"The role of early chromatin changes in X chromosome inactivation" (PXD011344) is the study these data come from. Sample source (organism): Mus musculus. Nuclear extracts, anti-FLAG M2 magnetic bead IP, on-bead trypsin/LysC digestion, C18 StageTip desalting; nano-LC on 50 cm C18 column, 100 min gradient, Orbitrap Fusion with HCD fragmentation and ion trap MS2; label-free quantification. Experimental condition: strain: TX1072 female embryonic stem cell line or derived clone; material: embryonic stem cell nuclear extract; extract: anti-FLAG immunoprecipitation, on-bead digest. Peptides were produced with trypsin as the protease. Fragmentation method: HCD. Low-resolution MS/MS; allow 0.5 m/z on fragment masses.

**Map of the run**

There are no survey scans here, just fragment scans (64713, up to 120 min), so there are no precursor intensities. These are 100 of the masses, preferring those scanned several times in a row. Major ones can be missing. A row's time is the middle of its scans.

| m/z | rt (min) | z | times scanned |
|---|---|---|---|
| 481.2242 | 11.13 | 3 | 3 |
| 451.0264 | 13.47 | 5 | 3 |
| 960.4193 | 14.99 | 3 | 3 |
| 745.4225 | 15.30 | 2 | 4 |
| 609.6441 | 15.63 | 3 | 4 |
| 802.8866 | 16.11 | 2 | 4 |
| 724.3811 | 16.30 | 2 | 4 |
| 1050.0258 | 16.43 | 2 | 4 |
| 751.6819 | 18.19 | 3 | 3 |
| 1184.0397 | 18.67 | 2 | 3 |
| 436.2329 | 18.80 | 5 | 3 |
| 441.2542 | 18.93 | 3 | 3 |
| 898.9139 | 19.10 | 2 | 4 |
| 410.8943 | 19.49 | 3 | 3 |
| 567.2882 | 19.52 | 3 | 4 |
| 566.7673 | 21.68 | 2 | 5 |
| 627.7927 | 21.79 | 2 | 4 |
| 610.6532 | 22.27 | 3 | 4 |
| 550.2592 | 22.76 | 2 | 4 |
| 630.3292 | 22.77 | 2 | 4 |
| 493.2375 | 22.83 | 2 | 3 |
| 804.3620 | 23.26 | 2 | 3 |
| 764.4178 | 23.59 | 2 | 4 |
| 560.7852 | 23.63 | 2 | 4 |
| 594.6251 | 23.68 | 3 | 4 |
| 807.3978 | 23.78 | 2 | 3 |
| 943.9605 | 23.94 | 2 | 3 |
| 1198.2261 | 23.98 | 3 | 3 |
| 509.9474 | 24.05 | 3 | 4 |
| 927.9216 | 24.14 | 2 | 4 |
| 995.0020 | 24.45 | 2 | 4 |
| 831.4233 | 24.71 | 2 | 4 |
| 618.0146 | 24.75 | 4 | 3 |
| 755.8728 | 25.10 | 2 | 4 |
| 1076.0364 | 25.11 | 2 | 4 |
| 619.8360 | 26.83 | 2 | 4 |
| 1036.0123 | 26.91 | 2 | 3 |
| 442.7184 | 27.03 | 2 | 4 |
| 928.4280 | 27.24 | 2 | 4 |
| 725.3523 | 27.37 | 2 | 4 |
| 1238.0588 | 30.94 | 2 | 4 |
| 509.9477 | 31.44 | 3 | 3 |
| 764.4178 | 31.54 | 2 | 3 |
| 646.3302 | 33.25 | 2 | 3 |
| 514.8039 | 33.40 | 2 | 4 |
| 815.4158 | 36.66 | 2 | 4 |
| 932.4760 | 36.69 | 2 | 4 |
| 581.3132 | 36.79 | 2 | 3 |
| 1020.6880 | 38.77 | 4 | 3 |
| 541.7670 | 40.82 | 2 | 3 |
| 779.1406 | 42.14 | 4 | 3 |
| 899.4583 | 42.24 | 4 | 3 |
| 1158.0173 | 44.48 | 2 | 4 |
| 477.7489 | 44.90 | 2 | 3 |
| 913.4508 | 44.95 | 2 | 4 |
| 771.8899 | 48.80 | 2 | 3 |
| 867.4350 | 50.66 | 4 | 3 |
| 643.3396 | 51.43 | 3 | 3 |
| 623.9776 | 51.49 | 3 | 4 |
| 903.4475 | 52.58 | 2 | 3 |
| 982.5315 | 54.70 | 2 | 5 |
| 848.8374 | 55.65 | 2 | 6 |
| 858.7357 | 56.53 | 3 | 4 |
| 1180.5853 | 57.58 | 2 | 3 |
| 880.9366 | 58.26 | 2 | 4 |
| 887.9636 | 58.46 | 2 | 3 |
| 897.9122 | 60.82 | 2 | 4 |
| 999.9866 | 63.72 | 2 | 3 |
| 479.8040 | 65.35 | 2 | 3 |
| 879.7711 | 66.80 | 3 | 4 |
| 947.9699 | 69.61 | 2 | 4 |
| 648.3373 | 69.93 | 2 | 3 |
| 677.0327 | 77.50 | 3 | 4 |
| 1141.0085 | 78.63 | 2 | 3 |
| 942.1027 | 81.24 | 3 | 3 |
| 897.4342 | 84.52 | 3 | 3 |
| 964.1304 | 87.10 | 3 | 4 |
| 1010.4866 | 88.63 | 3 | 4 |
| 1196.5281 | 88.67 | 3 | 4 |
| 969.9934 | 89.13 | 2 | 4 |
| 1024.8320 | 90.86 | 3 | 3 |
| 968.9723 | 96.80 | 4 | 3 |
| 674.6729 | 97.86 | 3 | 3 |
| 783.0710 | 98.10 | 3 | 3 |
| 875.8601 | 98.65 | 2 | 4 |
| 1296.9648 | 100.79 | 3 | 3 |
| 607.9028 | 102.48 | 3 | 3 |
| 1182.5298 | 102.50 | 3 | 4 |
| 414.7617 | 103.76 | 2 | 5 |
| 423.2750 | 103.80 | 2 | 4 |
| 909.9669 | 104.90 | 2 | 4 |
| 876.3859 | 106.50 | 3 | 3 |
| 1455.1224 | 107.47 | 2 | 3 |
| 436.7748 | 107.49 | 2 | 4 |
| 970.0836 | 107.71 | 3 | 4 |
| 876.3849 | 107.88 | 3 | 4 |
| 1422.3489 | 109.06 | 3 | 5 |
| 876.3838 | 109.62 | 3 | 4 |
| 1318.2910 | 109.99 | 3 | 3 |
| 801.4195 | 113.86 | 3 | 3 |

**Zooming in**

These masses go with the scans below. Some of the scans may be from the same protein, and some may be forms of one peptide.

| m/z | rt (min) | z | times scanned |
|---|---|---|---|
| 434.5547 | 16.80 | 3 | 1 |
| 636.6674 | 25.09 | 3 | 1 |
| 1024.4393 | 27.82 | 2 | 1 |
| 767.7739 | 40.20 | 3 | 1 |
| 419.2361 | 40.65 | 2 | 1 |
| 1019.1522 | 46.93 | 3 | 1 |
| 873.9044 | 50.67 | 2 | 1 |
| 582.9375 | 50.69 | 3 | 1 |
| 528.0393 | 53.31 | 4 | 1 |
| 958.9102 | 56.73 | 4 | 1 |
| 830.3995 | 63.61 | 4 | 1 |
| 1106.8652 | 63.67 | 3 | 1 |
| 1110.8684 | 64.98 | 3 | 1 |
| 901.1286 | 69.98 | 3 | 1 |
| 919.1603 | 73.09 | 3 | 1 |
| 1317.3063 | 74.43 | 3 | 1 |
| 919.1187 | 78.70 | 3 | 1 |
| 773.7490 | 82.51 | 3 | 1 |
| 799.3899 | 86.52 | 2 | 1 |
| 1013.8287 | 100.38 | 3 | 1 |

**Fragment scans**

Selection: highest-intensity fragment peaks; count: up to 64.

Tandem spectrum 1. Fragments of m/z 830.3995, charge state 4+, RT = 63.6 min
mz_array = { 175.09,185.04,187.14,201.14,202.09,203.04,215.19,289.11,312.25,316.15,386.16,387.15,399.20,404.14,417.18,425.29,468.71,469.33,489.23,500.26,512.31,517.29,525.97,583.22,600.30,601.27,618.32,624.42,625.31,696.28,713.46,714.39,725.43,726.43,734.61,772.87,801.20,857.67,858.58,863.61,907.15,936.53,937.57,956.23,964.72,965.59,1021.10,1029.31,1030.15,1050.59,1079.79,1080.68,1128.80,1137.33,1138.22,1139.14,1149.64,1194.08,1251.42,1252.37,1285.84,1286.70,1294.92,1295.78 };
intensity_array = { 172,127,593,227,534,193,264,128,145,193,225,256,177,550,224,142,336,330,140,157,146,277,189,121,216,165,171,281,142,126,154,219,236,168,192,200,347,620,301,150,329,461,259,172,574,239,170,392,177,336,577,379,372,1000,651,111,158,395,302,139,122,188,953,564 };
Matches: {"SNSDITISDIDTEDVLDQHAVNPNTGAALHR": "confident"}
Fragment matches:
* 175.09 = y_1
* 185.04 = b_2-NH3
* 202.09 = b_2
* 289.11 = b_3
* 312.25 = y_2
* 386.16 = b_4-H2O
* 387.15 = b_4-NH3
* 404.14 = b_4
* 425.29 = y_3
* 468.71 = y_9²⁺
* 489.23 = a_5
* 500.26 = b_5-NH3
* 517.29 = b_5
* 525.97 = y_10²⁺
* 600.30 = b_6-H2O
* 618.32 = b_6
* 624.42 = y_6
* 625.31 = y_6+i
* 713.46 = b_7-H2O
* 725.43 = y_7
* 801.20 = y_15²⁺
* 857.67 = y_16²⁺
* 863.61 = y_24³⁺
* 907.15 = y_17²⁺
* 936.53 = y_9
* 937.57 = y_9+i
* 964.72 = y_18²⁺
* 1029.31 = y_19²⁺
* 1050.59 = y_10
* 1079.79 = y_20²⁺
* 1137.33 = y_21²⁺
* 1149.64 = y_11
* 1194.08 = y_22²⁺
* 1251.42 = y_23²⁺
* 1285.84 = y_24-H2O²⁺
* 1294.92 = y_24²⁺

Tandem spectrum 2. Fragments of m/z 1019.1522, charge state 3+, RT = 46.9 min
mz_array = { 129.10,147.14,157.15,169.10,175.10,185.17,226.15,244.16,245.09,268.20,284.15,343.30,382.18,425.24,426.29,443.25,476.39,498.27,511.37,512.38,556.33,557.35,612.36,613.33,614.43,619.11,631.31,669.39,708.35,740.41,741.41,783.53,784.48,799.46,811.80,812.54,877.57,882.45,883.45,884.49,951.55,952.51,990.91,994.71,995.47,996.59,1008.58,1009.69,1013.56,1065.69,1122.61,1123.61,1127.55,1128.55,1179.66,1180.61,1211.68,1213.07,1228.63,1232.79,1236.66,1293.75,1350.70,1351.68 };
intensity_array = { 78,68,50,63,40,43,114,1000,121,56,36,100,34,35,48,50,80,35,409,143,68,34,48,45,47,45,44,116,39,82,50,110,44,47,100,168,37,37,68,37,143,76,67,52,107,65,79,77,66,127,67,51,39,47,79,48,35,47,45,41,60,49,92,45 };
Matches: {"AINGSMGPATLNTSSSSEGGGGGGGPANGTPAVPK": "confident"}
Fragment matches:
* 129.10 = y_1-H2O
* 147.14 = y_1
* 157.15 = a_2
* 185.17 = b_2
* 226.15 = y_2-H2O
* 244.16 = y_2
* 343.30 = y_3
* 425.24 = b_5-H2O
* 426.29 = b_5-NH3
* 443.25 = b_5
* 476.39 = y_10²⁺
* 511.37 = y_5
* 512.38 = y_5+i
* 556.33 = b_6-H2O
* 612.36 = y_6
* 631.31 = b_7
* 669.39 = y_7
* 740.41 = y_18²⁺
* 783.53 = y_8
* 784.48 = y_8+i
* 799.46 = b_9
* 883.45 = b_10-NH3
* 884.49 = b_10-NH3+i
* 951.55 = y_10
* 952.51 = y_10+i
* 995.47 = b_11-H2O
* 1008.58 = y_11
* 1013.56 = b_11
* 1065.69 = y_12
* 1122.61 = y_13
* 1123.61 = y_13+i
* 1127.55 = b_12
* 1179.66 = y_14
* 1180.61 = y_14+i
* 1211.68 = b_13-NH3
* 1213.07 = y_28²⁺
* 1228.63 = b_13
* 1236.66 = y_15
* 1293.75 = y_16
* 1350.70 = y_17 or y_31²⁺

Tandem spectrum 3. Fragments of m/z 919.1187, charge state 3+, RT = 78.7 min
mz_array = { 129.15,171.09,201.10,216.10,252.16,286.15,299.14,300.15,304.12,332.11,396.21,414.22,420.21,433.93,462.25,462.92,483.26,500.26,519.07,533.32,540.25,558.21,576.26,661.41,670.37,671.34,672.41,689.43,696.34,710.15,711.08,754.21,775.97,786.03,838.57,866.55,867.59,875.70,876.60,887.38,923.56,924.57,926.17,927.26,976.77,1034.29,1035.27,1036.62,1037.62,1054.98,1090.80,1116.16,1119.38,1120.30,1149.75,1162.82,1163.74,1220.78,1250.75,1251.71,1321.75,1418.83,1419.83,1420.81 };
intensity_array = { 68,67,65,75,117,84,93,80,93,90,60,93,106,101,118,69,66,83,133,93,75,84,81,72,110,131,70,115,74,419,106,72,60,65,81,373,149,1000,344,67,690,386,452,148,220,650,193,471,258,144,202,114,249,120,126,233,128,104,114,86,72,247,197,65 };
Matches: {"GASTDSGIDTTPCMPATILGPVHLTGSR": "confident"}
Fragment matches:
* 129.15 = b_2
* 216.10 = b_3
* 299.14 = b_4-H2O
* 414.22 = b_5-H2O
* 420.21 = y_4
* 433.93 = y_8²⁺
* 462.25 = y_9²⁺
* 533.32 = y_5
* 558.21 = b_7-H2O
* 576.26 = b_7
* 670.37 = y_6
* 671.34 = b_8-H2O
* 672.41 = b_8-H2O+i
* 689.43 = b_8
* 710.15 = y_14²⁺
* 866.55 = y_8
* 867.59 = y_8+i
* 875.70 = y_17²⁺
* 887.38 = b_10-H2O
* 923.56 = y_9
* 924.57 = y_9+i
* 926.17 = y_18²⁺
* 976.77 = y_19²⁺
* 1034.29 = y_20²⁺
* 1036.62 = y_10
* 1037.62 = y_10+i
* 1090.80 = y_21²⁺
* 1119.38 = y_22²⁺
* 1149.75 = y_11
* 1162.82 = y_23²⁺
* 1250.75 = y_12
* 1251.71 = y_12+i
* 1321.75 = y_13
* 1418.83 = y_14
* 1419.83 = y_14+i

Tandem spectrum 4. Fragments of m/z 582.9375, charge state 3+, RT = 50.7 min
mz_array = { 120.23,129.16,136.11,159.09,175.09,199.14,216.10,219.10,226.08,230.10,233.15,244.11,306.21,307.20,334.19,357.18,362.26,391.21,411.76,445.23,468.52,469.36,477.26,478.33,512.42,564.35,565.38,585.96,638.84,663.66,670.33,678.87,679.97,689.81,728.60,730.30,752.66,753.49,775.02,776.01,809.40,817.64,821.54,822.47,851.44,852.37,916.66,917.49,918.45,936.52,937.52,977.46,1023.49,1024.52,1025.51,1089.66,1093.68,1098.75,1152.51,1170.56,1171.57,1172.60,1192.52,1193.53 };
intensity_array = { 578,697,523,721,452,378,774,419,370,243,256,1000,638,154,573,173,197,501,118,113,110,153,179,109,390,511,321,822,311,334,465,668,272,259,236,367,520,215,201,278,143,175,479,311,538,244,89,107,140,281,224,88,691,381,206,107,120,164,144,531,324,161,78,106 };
Matches: {"NEFWFSDGSLSDKSK": "confident"}
Fragment matches:
* 120.23 = Imm-F
* 129.16 = y_1-H2O
* 159.09 = Imm-W
* 216.10 = a_2
* 226.08 = b_2-H2O
* 244.11 = b_2
* 362.26 = y_3
* 391.21 = b_3
* 477.26 = y_4
* 512.42 = y_10²⁺
* 564.35 = y_5
* 585.96 = y_11²⁺
* 678.87 = y_12²⁺
* 752.66 = y_13²⁺
* 821.54 = y_8
* 822.47 = y_8+i
* 918.45 = y_9-H2O
* 936.52 = y_9
* 1023.49 = y_10
* 1024.52 = y_10+i
* 1170.56 = y_11
* 1171.57 = y_11+i

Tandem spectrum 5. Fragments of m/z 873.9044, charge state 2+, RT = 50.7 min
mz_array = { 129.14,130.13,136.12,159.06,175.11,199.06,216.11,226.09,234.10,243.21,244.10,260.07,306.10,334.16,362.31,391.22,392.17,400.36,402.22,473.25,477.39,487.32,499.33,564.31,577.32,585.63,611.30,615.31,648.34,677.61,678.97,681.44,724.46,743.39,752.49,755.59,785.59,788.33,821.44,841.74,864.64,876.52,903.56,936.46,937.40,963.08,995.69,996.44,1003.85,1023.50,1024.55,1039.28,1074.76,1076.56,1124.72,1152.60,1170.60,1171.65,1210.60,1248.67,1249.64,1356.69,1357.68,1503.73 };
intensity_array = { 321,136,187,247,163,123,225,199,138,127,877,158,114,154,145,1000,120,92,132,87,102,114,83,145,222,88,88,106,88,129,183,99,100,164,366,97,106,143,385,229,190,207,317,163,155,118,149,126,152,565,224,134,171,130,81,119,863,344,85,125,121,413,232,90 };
The same neutral mass as scan 4, in a different charge state and at about the same time. Shared peaks include scan 4's y_4, y_5, y_8, y_9, y_10, y_11, y_12²⁺ and y_13²⁺.
Matches: {"NEFWFSDGSLSDKSK": "confident"}
Fragment matches:
* 129.14 = y_1-H2O
* 159.06 = Imm-W
* 216.11 = a_2 or y_2-H2O
* 226.09 = b_2-H2O
* 234.10 = y_2
* 244.10 = b_2
* 362.31 = y_3
* 391.22 = b_3
* 392.17 = b_3+i
* 477.39 = y_4
* 564.31 = y_5
* 577.32 = b_4
* 678.97 = y_12²⁺
* 724.46 = b_5
* 752.49 = y_13²⁺
* 821.44 = y_8
* 936.46 = y_9
* 1023.50 = y_10
* 1024.55 = y_10+i
* 1152.60 = y_11-H2O
* 1170.60 = y_11
* 1171.65 = y_11+i
* 1356.69 = y_12
* 1357.68 = y_12+i
* 1503.73 = y_13

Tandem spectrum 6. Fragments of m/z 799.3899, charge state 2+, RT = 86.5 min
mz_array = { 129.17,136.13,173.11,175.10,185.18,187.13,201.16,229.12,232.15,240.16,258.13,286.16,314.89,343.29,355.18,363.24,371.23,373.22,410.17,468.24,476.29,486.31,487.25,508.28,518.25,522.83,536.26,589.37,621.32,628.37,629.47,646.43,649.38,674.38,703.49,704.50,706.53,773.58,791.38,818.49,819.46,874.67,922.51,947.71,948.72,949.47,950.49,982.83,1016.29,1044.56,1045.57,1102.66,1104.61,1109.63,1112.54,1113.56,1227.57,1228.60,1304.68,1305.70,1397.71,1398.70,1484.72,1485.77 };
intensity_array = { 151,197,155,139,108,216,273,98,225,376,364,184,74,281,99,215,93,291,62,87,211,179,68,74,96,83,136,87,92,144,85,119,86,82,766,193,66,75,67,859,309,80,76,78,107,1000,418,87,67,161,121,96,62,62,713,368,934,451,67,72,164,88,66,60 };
Matches: {"ISGLDYMDGGLLMGR": "confident"}
Fragment matches:
* 136.13 = Imm-Y
* 173.11 = a_2
* 175.10 = y_1
* 201.16 = b_2
* 232.15 = y_2
* 240.16 = b_3-H2O
* 258.13 = b_3
* 343.29 = a_4
* 363.24 = y_3
* 371.23 = b_4
* 468.24 = b_5-H2O
* 476.29 = y_4
* 486.31 = b_5
* 487.25 = b_5+i
* 589.37 = y_5
* 621.32 = a_6
* 628.37 = y_6-H2O
* 646.43 = y_6
* 649.38 = b_6
* 703.49 = y_7
* 704.50 = y_7+i
* 818.49 = y_8
* 819.46 = y_8+i
* 949.47 = y_9
* 950.49 = y_9+i
* 1104.61 = b_11-H2O
* 1112.54 = y_10
* 1113.56 = y_10+i
* 1227.57 = y_11
* 1228.60 = y_11+i
* 1397.71 = y_13
* 1398.70 = y_13+i
* 1484.72 = y_14
* 1485.77 = y_14+i

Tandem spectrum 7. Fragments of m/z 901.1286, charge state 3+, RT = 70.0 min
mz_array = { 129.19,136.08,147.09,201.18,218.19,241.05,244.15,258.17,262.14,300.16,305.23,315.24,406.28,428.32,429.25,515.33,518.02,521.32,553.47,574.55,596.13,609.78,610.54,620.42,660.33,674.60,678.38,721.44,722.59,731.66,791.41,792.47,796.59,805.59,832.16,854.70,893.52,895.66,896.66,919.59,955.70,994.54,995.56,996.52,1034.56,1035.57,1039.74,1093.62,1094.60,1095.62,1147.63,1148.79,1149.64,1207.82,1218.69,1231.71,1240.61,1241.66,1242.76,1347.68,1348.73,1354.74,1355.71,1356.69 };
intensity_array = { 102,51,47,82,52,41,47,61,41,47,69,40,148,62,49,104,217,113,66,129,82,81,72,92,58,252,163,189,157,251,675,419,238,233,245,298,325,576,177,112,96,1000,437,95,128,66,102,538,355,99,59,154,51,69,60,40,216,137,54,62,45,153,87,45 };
Matches: {"TRQEYLKDLAENFVTTATVDTSAK": "confident"}
Fragment matches:
* 129.19 = y_1-H2O
* 136.08 = Imm-Y
* 147.09 = y_1
* 201.18 = y_2-NH3
* 218.19 = y_2
* 258.17 = b_2
* 305.23 = y_3
* 406.28 = y_4
* 515.33 = b_4
* 518.02 = b_8²⁺
* 521.32 = y_5
* 574.55 = b_9²⁺
* 609.78 = b_10²⁺
* 620.42 = y_6
* 660.33 = b_5-H2O
* 674.60 = b_11²⁺
* 678.38 = b_5
* 721.44 = y_7
* 731.66 = b_12²⁺
* 791.41 = b_6
* 792.47 = y_8
* 854.70 = b_14²⁺
* 893.52 = y_9
* 919.59 = b_7
* 955.70 = b_16²⁺
* 994.54 = y_10
* 995.56 = y_10+i
* 1034.56 = b_8
* 1035.57 = b_8+i
* 1093.62 = y_11
* 1094.60 = y_11+i
* 1147.63 = b_9
* 1148.79 = b_20²⁺
* 1218.69 = b_10
* 1240.61 = y_12
* 1241.66 = y_12+i
* 1347.68 = b_11
* 1348.73 = b_11+i
* 1354.74 = y_13
* 1355.71 = y_13+i

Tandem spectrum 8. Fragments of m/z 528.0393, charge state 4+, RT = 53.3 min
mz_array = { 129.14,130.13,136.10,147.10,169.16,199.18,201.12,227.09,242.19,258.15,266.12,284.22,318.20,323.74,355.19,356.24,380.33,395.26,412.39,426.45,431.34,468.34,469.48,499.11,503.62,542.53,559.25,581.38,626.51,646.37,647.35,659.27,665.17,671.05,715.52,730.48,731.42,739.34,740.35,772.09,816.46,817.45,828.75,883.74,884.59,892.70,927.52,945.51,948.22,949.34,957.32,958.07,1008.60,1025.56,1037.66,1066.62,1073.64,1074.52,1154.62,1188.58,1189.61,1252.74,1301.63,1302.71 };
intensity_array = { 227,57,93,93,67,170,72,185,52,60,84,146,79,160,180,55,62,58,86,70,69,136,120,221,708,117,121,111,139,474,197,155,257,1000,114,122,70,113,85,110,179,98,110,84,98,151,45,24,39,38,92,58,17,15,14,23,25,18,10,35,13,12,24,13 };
Matches: {"VPEQLLKLDEQGLSFQHK": "confident"}
Fragment matches:
* 129.14 = y_1-H2O
* 147.10 = y_1
* 169.16 = a_2
* 266.12 = y_2-H2O
* 284.22 = y_2
* 323.74 = y_5²⁺
* 380.33 = y_6²⁺
* 395.26 = y_3-NH3
* 412.39 = y_3
* 559.25 = y_4
* 646.37 = y_5
* 671.05 = y_17³⁺
* 715.52 = y_12²⁺
* 772.09 = y_13²⁺
* 816.46 = y_7
* 817.45 = y_7+i
* 828.75 = y_14²⁺
* 883.74 = y_15-H2O²⁺
* 892.70 = y_15²⁺
* 927.52 = y_8-NH3
* 948.22 = y_16-H2O²⁺
* 957.32 = y_16²⁺
* 1073.64 = y_9
* 1074.52 = y_9+i
* 1188.58 = y_10
* 1189.61 = y_10+i
* 1301.63 = y_11
* 1302.71 = y_11+i

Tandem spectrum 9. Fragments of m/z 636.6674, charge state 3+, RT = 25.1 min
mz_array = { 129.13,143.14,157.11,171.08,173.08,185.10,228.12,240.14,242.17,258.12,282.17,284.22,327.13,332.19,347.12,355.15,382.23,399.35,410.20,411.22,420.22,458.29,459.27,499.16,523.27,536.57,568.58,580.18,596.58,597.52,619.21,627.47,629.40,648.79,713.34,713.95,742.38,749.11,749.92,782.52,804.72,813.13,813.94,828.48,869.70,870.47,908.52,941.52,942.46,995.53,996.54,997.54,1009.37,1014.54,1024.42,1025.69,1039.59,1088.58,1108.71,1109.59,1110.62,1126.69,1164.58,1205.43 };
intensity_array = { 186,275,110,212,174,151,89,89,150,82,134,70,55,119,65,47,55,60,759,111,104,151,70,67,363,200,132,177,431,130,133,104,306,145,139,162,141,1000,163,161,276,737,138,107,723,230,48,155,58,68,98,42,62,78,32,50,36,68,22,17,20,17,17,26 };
Matches: {"AVLQAEVQHLRQDNMR": "confident"}
Fragment matches:
* 143.14 = a_2
* 157.11 = y_1-H2O
* 171.08 = b_2
* 242.17 = b_5²⁺
* 284.22 = b_3
* 332.19 = y_5²⁺
* 420.22 = y_3
* 580.18 = y_14³⁺
* 648.79 = y_10²⁺
* 713.34 = y_11²⁺
* 749.11 = y_12²⁺
* 813.13 = y_13²⁺
* 869.70 = y_14²⁺

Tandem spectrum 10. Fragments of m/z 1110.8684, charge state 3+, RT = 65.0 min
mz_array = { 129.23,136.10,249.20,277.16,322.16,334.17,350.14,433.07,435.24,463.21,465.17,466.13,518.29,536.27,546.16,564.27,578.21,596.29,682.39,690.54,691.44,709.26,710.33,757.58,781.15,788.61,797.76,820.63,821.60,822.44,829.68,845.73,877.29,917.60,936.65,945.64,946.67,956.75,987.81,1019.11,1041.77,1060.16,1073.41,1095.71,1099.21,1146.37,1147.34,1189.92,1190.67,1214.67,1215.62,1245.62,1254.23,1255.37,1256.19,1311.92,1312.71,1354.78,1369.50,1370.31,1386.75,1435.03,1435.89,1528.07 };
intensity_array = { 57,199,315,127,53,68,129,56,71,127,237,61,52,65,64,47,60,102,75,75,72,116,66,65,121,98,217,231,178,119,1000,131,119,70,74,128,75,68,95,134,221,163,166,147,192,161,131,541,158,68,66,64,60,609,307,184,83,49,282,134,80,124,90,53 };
Matches: {"IYGEMDIMSTATQHPAVVGDSVSETQHVLSK": "confident"}
Fragment matches:
* 129.23 = y_1-H2O
* 136.10 = Imm-Y
* 249.20 = a_2
* 277.16 = b_2
* 334.17 = b_3
* 435.24 = a_4
* 463.21 = b_4
* 564.27 = y_10²⁺
* 709.26 = b_6
* 710.33 = b_6+i
* 829.68 = b_15-H2O²⁺
* 877.29 = y_17²⁺
* 936.65 = y_18-H2O²⁺
* 945.64 = y_18²⁺
* 1019.11 = y_29³⁺
* 1060.16 = y_20²⁺
* 1073.41 = y_30³⁺
* 1095.71 = y_21²⁺
* 1146.37 = y_22²⁺
* 1189.92 = y_23²⁺
* 1214.67 = y_11
* 1215.62 = y_11+i
* 1255.37 = y_24²⁺
* 1311.92 = y_25²⁺
* 1369.50 = y_26²⁺
* 1386.75 = y_13
* 1435.03 = y_27²⁺
* 1528.07 = y_29²⁺

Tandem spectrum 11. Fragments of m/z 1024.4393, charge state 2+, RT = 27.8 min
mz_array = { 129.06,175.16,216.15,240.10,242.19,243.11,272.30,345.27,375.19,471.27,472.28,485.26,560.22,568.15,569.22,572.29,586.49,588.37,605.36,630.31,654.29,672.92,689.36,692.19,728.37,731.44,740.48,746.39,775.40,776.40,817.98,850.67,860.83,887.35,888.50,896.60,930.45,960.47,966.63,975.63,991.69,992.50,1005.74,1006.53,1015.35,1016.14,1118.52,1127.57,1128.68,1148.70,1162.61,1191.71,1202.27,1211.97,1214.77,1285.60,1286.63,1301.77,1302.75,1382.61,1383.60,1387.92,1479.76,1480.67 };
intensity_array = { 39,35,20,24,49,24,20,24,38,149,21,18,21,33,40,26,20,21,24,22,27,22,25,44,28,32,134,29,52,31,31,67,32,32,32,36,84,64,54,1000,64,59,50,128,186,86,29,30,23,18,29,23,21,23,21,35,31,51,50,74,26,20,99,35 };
Matches: {"KSEGS(+79.97)PPPEEPEVTECPR": "fairly confident"}
Fragment matches:
* 175.16 = y_1
* 216.15 = b_2
* 272.30 = y_2
* 345.27 = b_3
* 375.19 = y_3
* 471.27 = b_5-H3PO4
* 472.28 = b_5-H3PO4+i
* 568.15 = b_6-H3PO4
* 569.22 = b_5
* 605.36 = y_5
* 740.48 = y_13²⁺
* 746.39 = b_7-NH3
* 888.50 = b_17-H3PO4²⁺
* 930.45 = y_8
* 960.47 = y_17²⁺
* 975.63 = parent-H3PO4²⁺
* 1015.35 = parent-H2O²⁺
* 1118.52 = b_10
* 1285.60 = y_11
* 1286.63 = y_11+i
* 1382.61 = y_12
* 1383.60 = y_12+i
* 1479.76 = y_13
* 1480.67 = y_13+i

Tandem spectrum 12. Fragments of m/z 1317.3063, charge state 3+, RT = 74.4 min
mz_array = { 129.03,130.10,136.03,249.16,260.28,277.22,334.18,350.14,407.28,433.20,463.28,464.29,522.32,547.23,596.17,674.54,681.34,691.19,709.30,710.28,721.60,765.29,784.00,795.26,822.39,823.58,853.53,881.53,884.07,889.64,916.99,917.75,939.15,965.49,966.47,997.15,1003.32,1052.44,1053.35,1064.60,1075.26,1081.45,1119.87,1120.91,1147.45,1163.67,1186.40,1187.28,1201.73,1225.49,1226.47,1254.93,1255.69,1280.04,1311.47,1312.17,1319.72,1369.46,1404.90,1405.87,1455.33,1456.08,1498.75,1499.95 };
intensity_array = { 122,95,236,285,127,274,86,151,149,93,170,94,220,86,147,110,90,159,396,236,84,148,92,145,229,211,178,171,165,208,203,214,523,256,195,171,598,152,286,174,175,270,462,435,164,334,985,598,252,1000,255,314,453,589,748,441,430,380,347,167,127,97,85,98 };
Matches: {"IYGEMDIMSTATQHPAVVGDSVSETQHVLSKDDFLK isolated at M+1": "fairly confident"}
Fragment matches:
* 136.03 = Imm-Y
* 249.16 = a_2
* 260.28 = y_2
* 277.22 = b_2
* 334.18 = b_3
* 407.28 = y_3
* 463.28 = b_4
* 522.32 = y_4
* 681.34 = a_6
* 691.19 = b_6-H2O
* 709.30 = b_6
* 710.28 = b_6+i
* 765.29 = y_6
* 822.39 = b_7
* 916.99 = y_16²⁺
* 965.49 = y_8
* 966.47 = y_8+i
* 1003.32 = y_18²⁺
* 1052.44 = y_19²⁺
* 1064.60 = y_9
* 1186.40 = y_22²⁺
* 1201.73 = y_10
* 1254.93 = y_23²⁺
* 1369.46 = y_25²⁺
* 1404.90 = y_26²⁺
* 1455.33 = y_27²⁺
* 1498.75 = y_28²⁺

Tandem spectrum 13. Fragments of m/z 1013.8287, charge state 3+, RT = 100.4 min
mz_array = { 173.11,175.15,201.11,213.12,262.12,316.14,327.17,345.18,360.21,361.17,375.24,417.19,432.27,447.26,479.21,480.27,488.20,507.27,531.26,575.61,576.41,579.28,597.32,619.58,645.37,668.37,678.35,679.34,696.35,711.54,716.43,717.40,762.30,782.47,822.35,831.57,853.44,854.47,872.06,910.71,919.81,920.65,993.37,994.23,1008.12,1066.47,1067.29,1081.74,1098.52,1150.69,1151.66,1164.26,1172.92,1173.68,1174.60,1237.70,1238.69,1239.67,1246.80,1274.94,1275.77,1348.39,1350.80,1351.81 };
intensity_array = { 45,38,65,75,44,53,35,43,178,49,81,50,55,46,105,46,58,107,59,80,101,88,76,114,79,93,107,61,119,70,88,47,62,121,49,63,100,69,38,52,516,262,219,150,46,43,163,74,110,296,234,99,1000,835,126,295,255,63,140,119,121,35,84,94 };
Matches: {"VTGSFGFPDFFPCDTAISPSLHAAAQISR": "confident"}
Fragment matches:
* 175.15 = y_1
* 201.11 = b_2
* 262.12 = y_2
* 327.17 = b_4-H2O
* 345.18 = b_4
* 375.24 = y_3
* 531.26 = b_6-H2O
* 619.58 = y_12²⁺
* 645.37 = y_6
* 668.37 = a_7
* 678.35 = b_7-H2O
* 679.34 = b_7-H2O+i
* 696.35 = b_7
* 716.43 = y_7
* 717.40 = y_7+i
* 782.47 = y_22³⁺
* 853.44 = y_8
* 854.47 = y_8+i
* 919.81 = y_18²⁺
* 993.37 = y_19²⁺
* 1008.12 = parent-H2O³⁺
* 1066.47 = y_20²⁺
* 1150.69 = y_11
* 1151.66 = y_11+i
* 1172.92 = y_22²⁺
* 1237.70 = y_12
* 1238.69 = y_12+i
* 1274.94 = y_24²⁺
* 1348.39 = y_25²⁺
* 1350.80 = y_13

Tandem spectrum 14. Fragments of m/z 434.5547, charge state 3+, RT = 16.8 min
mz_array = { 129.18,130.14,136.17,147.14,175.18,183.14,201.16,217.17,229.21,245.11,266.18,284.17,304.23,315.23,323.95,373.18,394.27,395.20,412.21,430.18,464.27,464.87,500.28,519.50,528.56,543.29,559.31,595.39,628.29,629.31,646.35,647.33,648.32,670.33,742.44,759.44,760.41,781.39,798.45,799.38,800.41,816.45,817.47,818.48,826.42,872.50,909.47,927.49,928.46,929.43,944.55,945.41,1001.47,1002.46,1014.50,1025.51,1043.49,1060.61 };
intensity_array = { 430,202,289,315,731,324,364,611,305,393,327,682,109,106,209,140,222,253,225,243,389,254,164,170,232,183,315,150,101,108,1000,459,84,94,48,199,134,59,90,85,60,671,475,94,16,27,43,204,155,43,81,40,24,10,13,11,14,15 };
Against scan 8, this peptide measures about 807.49 Da lighter. Recurring here: scan 8's y_1, y_2, y_3, y_4, y_5, y_5²⁺ and y_7.
Matches: {"LDEQGLSFQHK": "confident"}
Fragment matches:
* 129.18 = y_1-H2O
* 147.14 = y_1
* 201.16 = a_2
* 229.21 = b_2
* 266.18 = y_2-H2O
* 284.17 = y_2
* 323.95 = y_5²⁺
* 394.27 = y_3-H2O
* 395.20 = y_3-NH3
* 412.21 = y_3
* 543.29 = b_5
* 559.31 = y_4
* 629.31 = y_5-NH3
* 646.35 = y_5
* 647.33 = y_5+i
* 742.44 = y_6-NH3
* 759.44 = y_6
* 798.45 = y_7-H2O
* 816.45 = y_7
* 872.50 = b_8-H2O
* 927.49 = y_8-NH3
* 928.46 = y_8-NH3+i
* 944.55 = y_8
* 945.41 = y_8+i
* 1001.47 = b_9-NH3
* 1002.46 = b_9-NH3+i

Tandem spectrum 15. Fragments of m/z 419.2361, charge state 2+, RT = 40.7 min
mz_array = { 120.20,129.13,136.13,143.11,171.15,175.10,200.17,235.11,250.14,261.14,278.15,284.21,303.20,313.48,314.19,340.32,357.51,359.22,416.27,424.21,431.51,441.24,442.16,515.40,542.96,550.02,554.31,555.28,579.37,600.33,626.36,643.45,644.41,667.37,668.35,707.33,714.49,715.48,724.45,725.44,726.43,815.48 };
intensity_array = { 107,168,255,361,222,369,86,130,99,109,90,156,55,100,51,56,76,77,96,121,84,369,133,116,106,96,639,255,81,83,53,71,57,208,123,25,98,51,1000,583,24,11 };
Matches: {"IGILYCR": "confident"}
Fragment matches:
* 136.13 = Imm-Y
* 143.11 = a_2
* 171.15 = b_2
* 175.10 = y_1
* 261.14 = y_2-NH3
* 278.15 = y_2
* 284.21 = b_3
* 424.21 = y_3-NH3
* 441.24 = y_3
* 442.16 = y_3+i
* 554.31 = y_4
* 555.28 = y_4+i
* 667.37 = y_5
* 707.33 = y_6-NH3
* 724.45 = y_6
* 725.44 = y_6+i

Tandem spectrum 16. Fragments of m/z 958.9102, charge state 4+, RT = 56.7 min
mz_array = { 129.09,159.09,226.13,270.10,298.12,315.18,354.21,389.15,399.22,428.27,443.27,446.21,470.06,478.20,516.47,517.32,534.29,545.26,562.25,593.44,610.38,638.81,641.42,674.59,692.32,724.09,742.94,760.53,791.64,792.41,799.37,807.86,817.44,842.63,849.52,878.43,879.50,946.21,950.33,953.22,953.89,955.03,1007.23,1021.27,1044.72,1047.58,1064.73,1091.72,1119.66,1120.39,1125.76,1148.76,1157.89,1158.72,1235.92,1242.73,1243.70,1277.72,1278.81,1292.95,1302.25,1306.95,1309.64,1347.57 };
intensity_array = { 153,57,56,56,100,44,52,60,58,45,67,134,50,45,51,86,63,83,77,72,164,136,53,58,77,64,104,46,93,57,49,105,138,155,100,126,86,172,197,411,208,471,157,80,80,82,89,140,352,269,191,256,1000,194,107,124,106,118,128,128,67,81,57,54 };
Matches: {"KVDVDEYDENKFVDEEDGGDGQAGPDEGEVDSCLR isolated at M+2": "fairly confident"}
Fragment matches:
* 315.18 = a_3
* 478.20 = y_4
* 593.44 = y_5
* 610.38 = y_11²⁺
* 638.81 = y_12²⁺
* 692.32 = y_6
* 791.64 = b_13²⁺
* 849.52 = b_7
* 878.43 = y_8
* 879.50 = y_8+i
* 953.89 = parent-H2O⁴⁺
* 1007.23 = y_9
* 1125.76 = y_22²⁺
* 1157.89 = y_32-H2O³⁺ or y_32-NH3³⁺
* 1242.73 = b_22²⁺
* 1306.95 = b_24²⁺
* 1347.57 = y_13

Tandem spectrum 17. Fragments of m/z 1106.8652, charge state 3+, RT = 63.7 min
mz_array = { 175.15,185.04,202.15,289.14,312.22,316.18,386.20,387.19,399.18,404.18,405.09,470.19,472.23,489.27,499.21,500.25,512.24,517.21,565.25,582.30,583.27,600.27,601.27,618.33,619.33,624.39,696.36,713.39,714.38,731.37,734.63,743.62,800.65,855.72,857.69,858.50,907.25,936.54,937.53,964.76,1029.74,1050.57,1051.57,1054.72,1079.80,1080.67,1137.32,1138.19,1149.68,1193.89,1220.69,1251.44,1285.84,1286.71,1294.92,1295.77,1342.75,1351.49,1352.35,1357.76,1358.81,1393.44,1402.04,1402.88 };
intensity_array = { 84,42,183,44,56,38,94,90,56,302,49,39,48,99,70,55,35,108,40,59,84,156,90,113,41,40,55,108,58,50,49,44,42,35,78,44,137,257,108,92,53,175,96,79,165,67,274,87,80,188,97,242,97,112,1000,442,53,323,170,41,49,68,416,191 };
Same neutral mass as scan 1, at another charge and at about the same time. Shared peaks include that scan's y_11, y_17²⁺, y_18²⁺, y_20²⁺, y_21²⁺, y_22²⁺, y_23²⁺ and y_24²⁺.
Matches: {"SNSDITISDIDTEDVLDQHAVNPNTGAALHR": "confident"}
Fragment matches:
* 175.15 = y_1
* 185.04 = b_2-NH3
* 202.15 = b_2
* 289.14 = b_3
* 312.22 = y_2
* 386.20 = b_4-H2O
* 404.18 = b_4
* 405.09 = b_4+i
* 489.27 = a_5
* 499.21 = b_5-H2O
* 517.21 = b_5
* 600.27 = b_6-H2O
* 618.33 = b_6
* 619.33 = b_6+i
* 624.39 = y_6
* 696.36 = b_13²⁺
* 713.39 = b_7-H2O
* 731.37 = b_7
* 743.62 = y_14²⁺
* 907.25 = y_17²⁺
* 936.54 = y_9
* 937.53 = y_9+i
* 964.76 = y_18²⁺
* 1050.57 = y_10
* 1051.57 = y_10+i
* 1079.80 = y_20²⁺
* 1137.32 = y_21²⁺
* 1149.68 = y_11
* 1193.89 = y_22²⁺
* 1220.69 = y_12
* 1251.44 = y_23²⁺
* 1285.84 = y_24-H2O²⁺
* 1294.92 = y_24²⁺
* 1351.49 = y_25²⁺
* 1357.76 = y_13
* 1402.04 = y_26²⁺

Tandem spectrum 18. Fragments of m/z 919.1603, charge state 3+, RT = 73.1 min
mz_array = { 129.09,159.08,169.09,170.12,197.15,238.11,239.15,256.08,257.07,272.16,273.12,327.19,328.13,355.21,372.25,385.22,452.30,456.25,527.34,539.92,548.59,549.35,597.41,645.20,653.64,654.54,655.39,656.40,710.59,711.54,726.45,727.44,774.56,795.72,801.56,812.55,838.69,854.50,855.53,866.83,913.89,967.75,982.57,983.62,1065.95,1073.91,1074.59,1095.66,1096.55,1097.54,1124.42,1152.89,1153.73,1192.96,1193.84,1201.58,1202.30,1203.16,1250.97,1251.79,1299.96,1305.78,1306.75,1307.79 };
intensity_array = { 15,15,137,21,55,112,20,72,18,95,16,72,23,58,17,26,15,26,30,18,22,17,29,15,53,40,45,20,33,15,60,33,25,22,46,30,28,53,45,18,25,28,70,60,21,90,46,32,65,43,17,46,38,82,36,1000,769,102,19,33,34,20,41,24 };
Matches: {"ASPVPGTPDRLQCQPLLQQAQAAIPR": "confident"}
Fragment matches:
* 159.08 = b_2
* 169.09 = b_4-H2O²⁺
* 238.11 = b_3-H2O
* 256.08 = b_3
* 272.16 = y_2
* 327.19 = a_4
* 355.21 = b_4
* 385.22 = y_3
* 452.30 = b_5
* 456.25 = y_4
* 527.34 = y_5
* 655.39 = y_6
* 656.40 = y_6+i
* 726.45 = y_7
* 727.44 = y_7+i
* 774.56 = b_15²⁺
* 854.50 = y_8
* 967.75 = y_17²⁺
* 982.57 = y_9
* 1073.91 = y_19²⁺
* 1074.59 = b_11-NH3
* 1095.66 = y_10
* 1192.96 = y_22-NH3²⁺
* 1201.58 = y_22²⁺ or b_12-H2O
* 1305.78 = y_12

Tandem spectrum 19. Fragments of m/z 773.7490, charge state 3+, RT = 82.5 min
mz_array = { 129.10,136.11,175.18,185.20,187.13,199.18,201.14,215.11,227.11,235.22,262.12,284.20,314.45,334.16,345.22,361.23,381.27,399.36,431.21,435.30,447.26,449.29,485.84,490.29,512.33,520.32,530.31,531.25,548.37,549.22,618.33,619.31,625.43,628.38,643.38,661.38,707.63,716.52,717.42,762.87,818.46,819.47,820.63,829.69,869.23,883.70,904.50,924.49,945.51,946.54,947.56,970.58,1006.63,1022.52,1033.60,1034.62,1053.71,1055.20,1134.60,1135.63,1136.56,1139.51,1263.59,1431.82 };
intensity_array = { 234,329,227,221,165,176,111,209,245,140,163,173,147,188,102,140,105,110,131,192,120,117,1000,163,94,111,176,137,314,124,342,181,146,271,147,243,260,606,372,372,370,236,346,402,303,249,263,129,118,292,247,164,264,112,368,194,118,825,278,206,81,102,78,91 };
Matches: {"ITSFVIPEPSLTSQTVQEVSR isolated at M+1": "fairly confident"}
Fragment matches:
* 175.18 = y_1
* 187.13 = a_2
* 215.11 = b_2
* 262.12 = y_2
* 284.20 = b_3-H2O
* 361.23 = y_3
* 431.21 = b_4-H2O
* 449.29 = b_4
* 490.29 = y_4
* 520.32 = a_5
* 530.31 = b_5-H2O
* 548.37 = b_5
* 549.22 = b_5+i
* 618.33 = y_5
* 619.31 = y_5+i
* 643.38 = b_6-H2O or b_12²⁺
* 661.38 = b_6
* 716.52 = y_13²⁺
* 717.42 = y_6
* 818.46 = y_7
* 819.47 = y_7+i
* 820.63 = y_15-H2O²⁺
* 829.69 = y_15²⁺
* 946.54 = y_8
* 970.58 = b_18-H2O²⁺
* 1033.60 = y_9
* 1034.62 = y_9+i
* 1134.60 = y_10
* 1135.63 = y_10+i
* 1431.82 = y_13

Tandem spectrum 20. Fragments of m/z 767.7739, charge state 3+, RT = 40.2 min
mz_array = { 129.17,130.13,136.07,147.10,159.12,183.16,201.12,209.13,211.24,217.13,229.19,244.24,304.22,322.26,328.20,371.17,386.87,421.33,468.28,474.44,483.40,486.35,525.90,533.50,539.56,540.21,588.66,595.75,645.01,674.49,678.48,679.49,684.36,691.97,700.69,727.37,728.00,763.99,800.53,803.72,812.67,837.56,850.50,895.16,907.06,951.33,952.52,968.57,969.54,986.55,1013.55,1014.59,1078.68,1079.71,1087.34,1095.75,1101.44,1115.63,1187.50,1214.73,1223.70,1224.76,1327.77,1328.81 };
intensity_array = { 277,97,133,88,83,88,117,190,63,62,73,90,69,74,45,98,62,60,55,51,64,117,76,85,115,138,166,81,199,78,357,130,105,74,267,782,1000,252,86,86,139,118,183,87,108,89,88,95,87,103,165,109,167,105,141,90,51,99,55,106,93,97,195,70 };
Matches: {"KQLVRPDQLPIYTAPPLHSK": "confident"}
Fragment matches:
* 129.17 = y_1-H2O or b_2²⁺
* 136.07 = Imm-Y
* 147.10 = y_1
* 217.13 = y_2-NH3
* 229.19 = a_2
* 371.17 = y_3
* 588.66 = b_10²⁺
* 645.01 = b_11²⁺ or y_17³⁺
* 678.48 = y_6
* 679.49 = y_6+i
* 803.72 = b_14-H2O²⁺
* 812.67 = b_14²⁺
* 837.56 = b_7
* 850.50 = y_8
* 1013.55 = y_9
* 1014.59 = y_9+i
* 1078.68 = b_9
* 1079.71 = b_9+i
* 1087.34 = y_19²⁺
* 1223.70 = y_11

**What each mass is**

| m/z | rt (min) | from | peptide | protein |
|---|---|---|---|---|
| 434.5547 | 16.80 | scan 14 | LDEQGLSFQHK | Sipa1l2 |
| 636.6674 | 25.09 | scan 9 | AVLQAEVQHLRQDNMR | Sipa1l2 |
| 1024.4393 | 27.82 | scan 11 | KSEGS(+79.97)PPPEEPEVTECPR | Sipa1l2 |
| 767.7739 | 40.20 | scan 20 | KQLVRPDQLPIYTAPPLHSK | Apool |
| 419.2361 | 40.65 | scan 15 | IGILYCR | Sipa1l2 |
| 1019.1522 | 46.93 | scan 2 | AINGSMGPATLNTSSSSEGGGGGGGPANGTPAVPK | Sipa1l2 |
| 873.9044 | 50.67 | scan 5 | NEFWFSDGSLSDKSK | Sipa1l2 |
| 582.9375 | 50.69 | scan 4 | NEFWFSDGSLSDKSK | Sipa1l2 |
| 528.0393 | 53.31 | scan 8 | VPEQLLKLDEQGLSFQHK | Sipa1l2 |
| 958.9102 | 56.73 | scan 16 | KVDVDEYDENKFVDEEDGGDGQAGPDEGEVDSCLR isolated at M+2 | Arpc5 |
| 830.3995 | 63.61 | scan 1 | SNSDITISDIDTEDVLDQHAVNPNTGAALHR | Sipa1l2 |
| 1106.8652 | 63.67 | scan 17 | SNSDITISDIDTEDVLDQHAVNPNTGAALHR | Sipa1l2 |
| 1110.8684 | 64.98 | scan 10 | IYGEMDIMSTATQHPAVVGDSVSETQHVLSK | Sipa1l2 |
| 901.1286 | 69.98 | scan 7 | TRQEYLKDLAENFVTTATVDTSAK | Sipa1l2 |
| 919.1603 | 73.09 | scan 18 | ASPVPGTPDRLQCQPLLQQAQAAIPR | Sipa1l2 |
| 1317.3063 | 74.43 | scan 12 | IYGEMDIMSTATQHPAVVGDSVSETQHVLSKDDFLK isolated at M+1 | Sipa1l2 |
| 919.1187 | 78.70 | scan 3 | GASTDSGIDTTPCMPATILGPVHLTGSR | Sipa1l2 |
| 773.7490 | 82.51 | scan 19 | ITSFVIPEPSLTSQTVQEVSR isolated at M+1 | Eif2d |
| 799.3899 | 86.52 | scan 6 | ISGLDYMDGGLLMGR | Sipa1l2 |
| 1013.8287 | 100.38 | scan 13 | VTGSFGFPDFFPCDTAISPSLHAAAQISR | Sipa1l2 |

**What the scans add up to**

- Scans 1, 2, 3, 4, 5, 6, 7, 8, 9, 10, 11, 12, 13, 14, 15, 17 and 18: 15 peptides of Signal-induced proliferation-associated 1-like protein 2 (Sipa1l2, Q80TE4). These scans cover residues 40-74, 161-191, 225-253, 259-273, 592-616, 805-828, 1081-1106, 1261-1288, 1402-1455, 1544-1558 and 1680-1695 of its 1722 residues.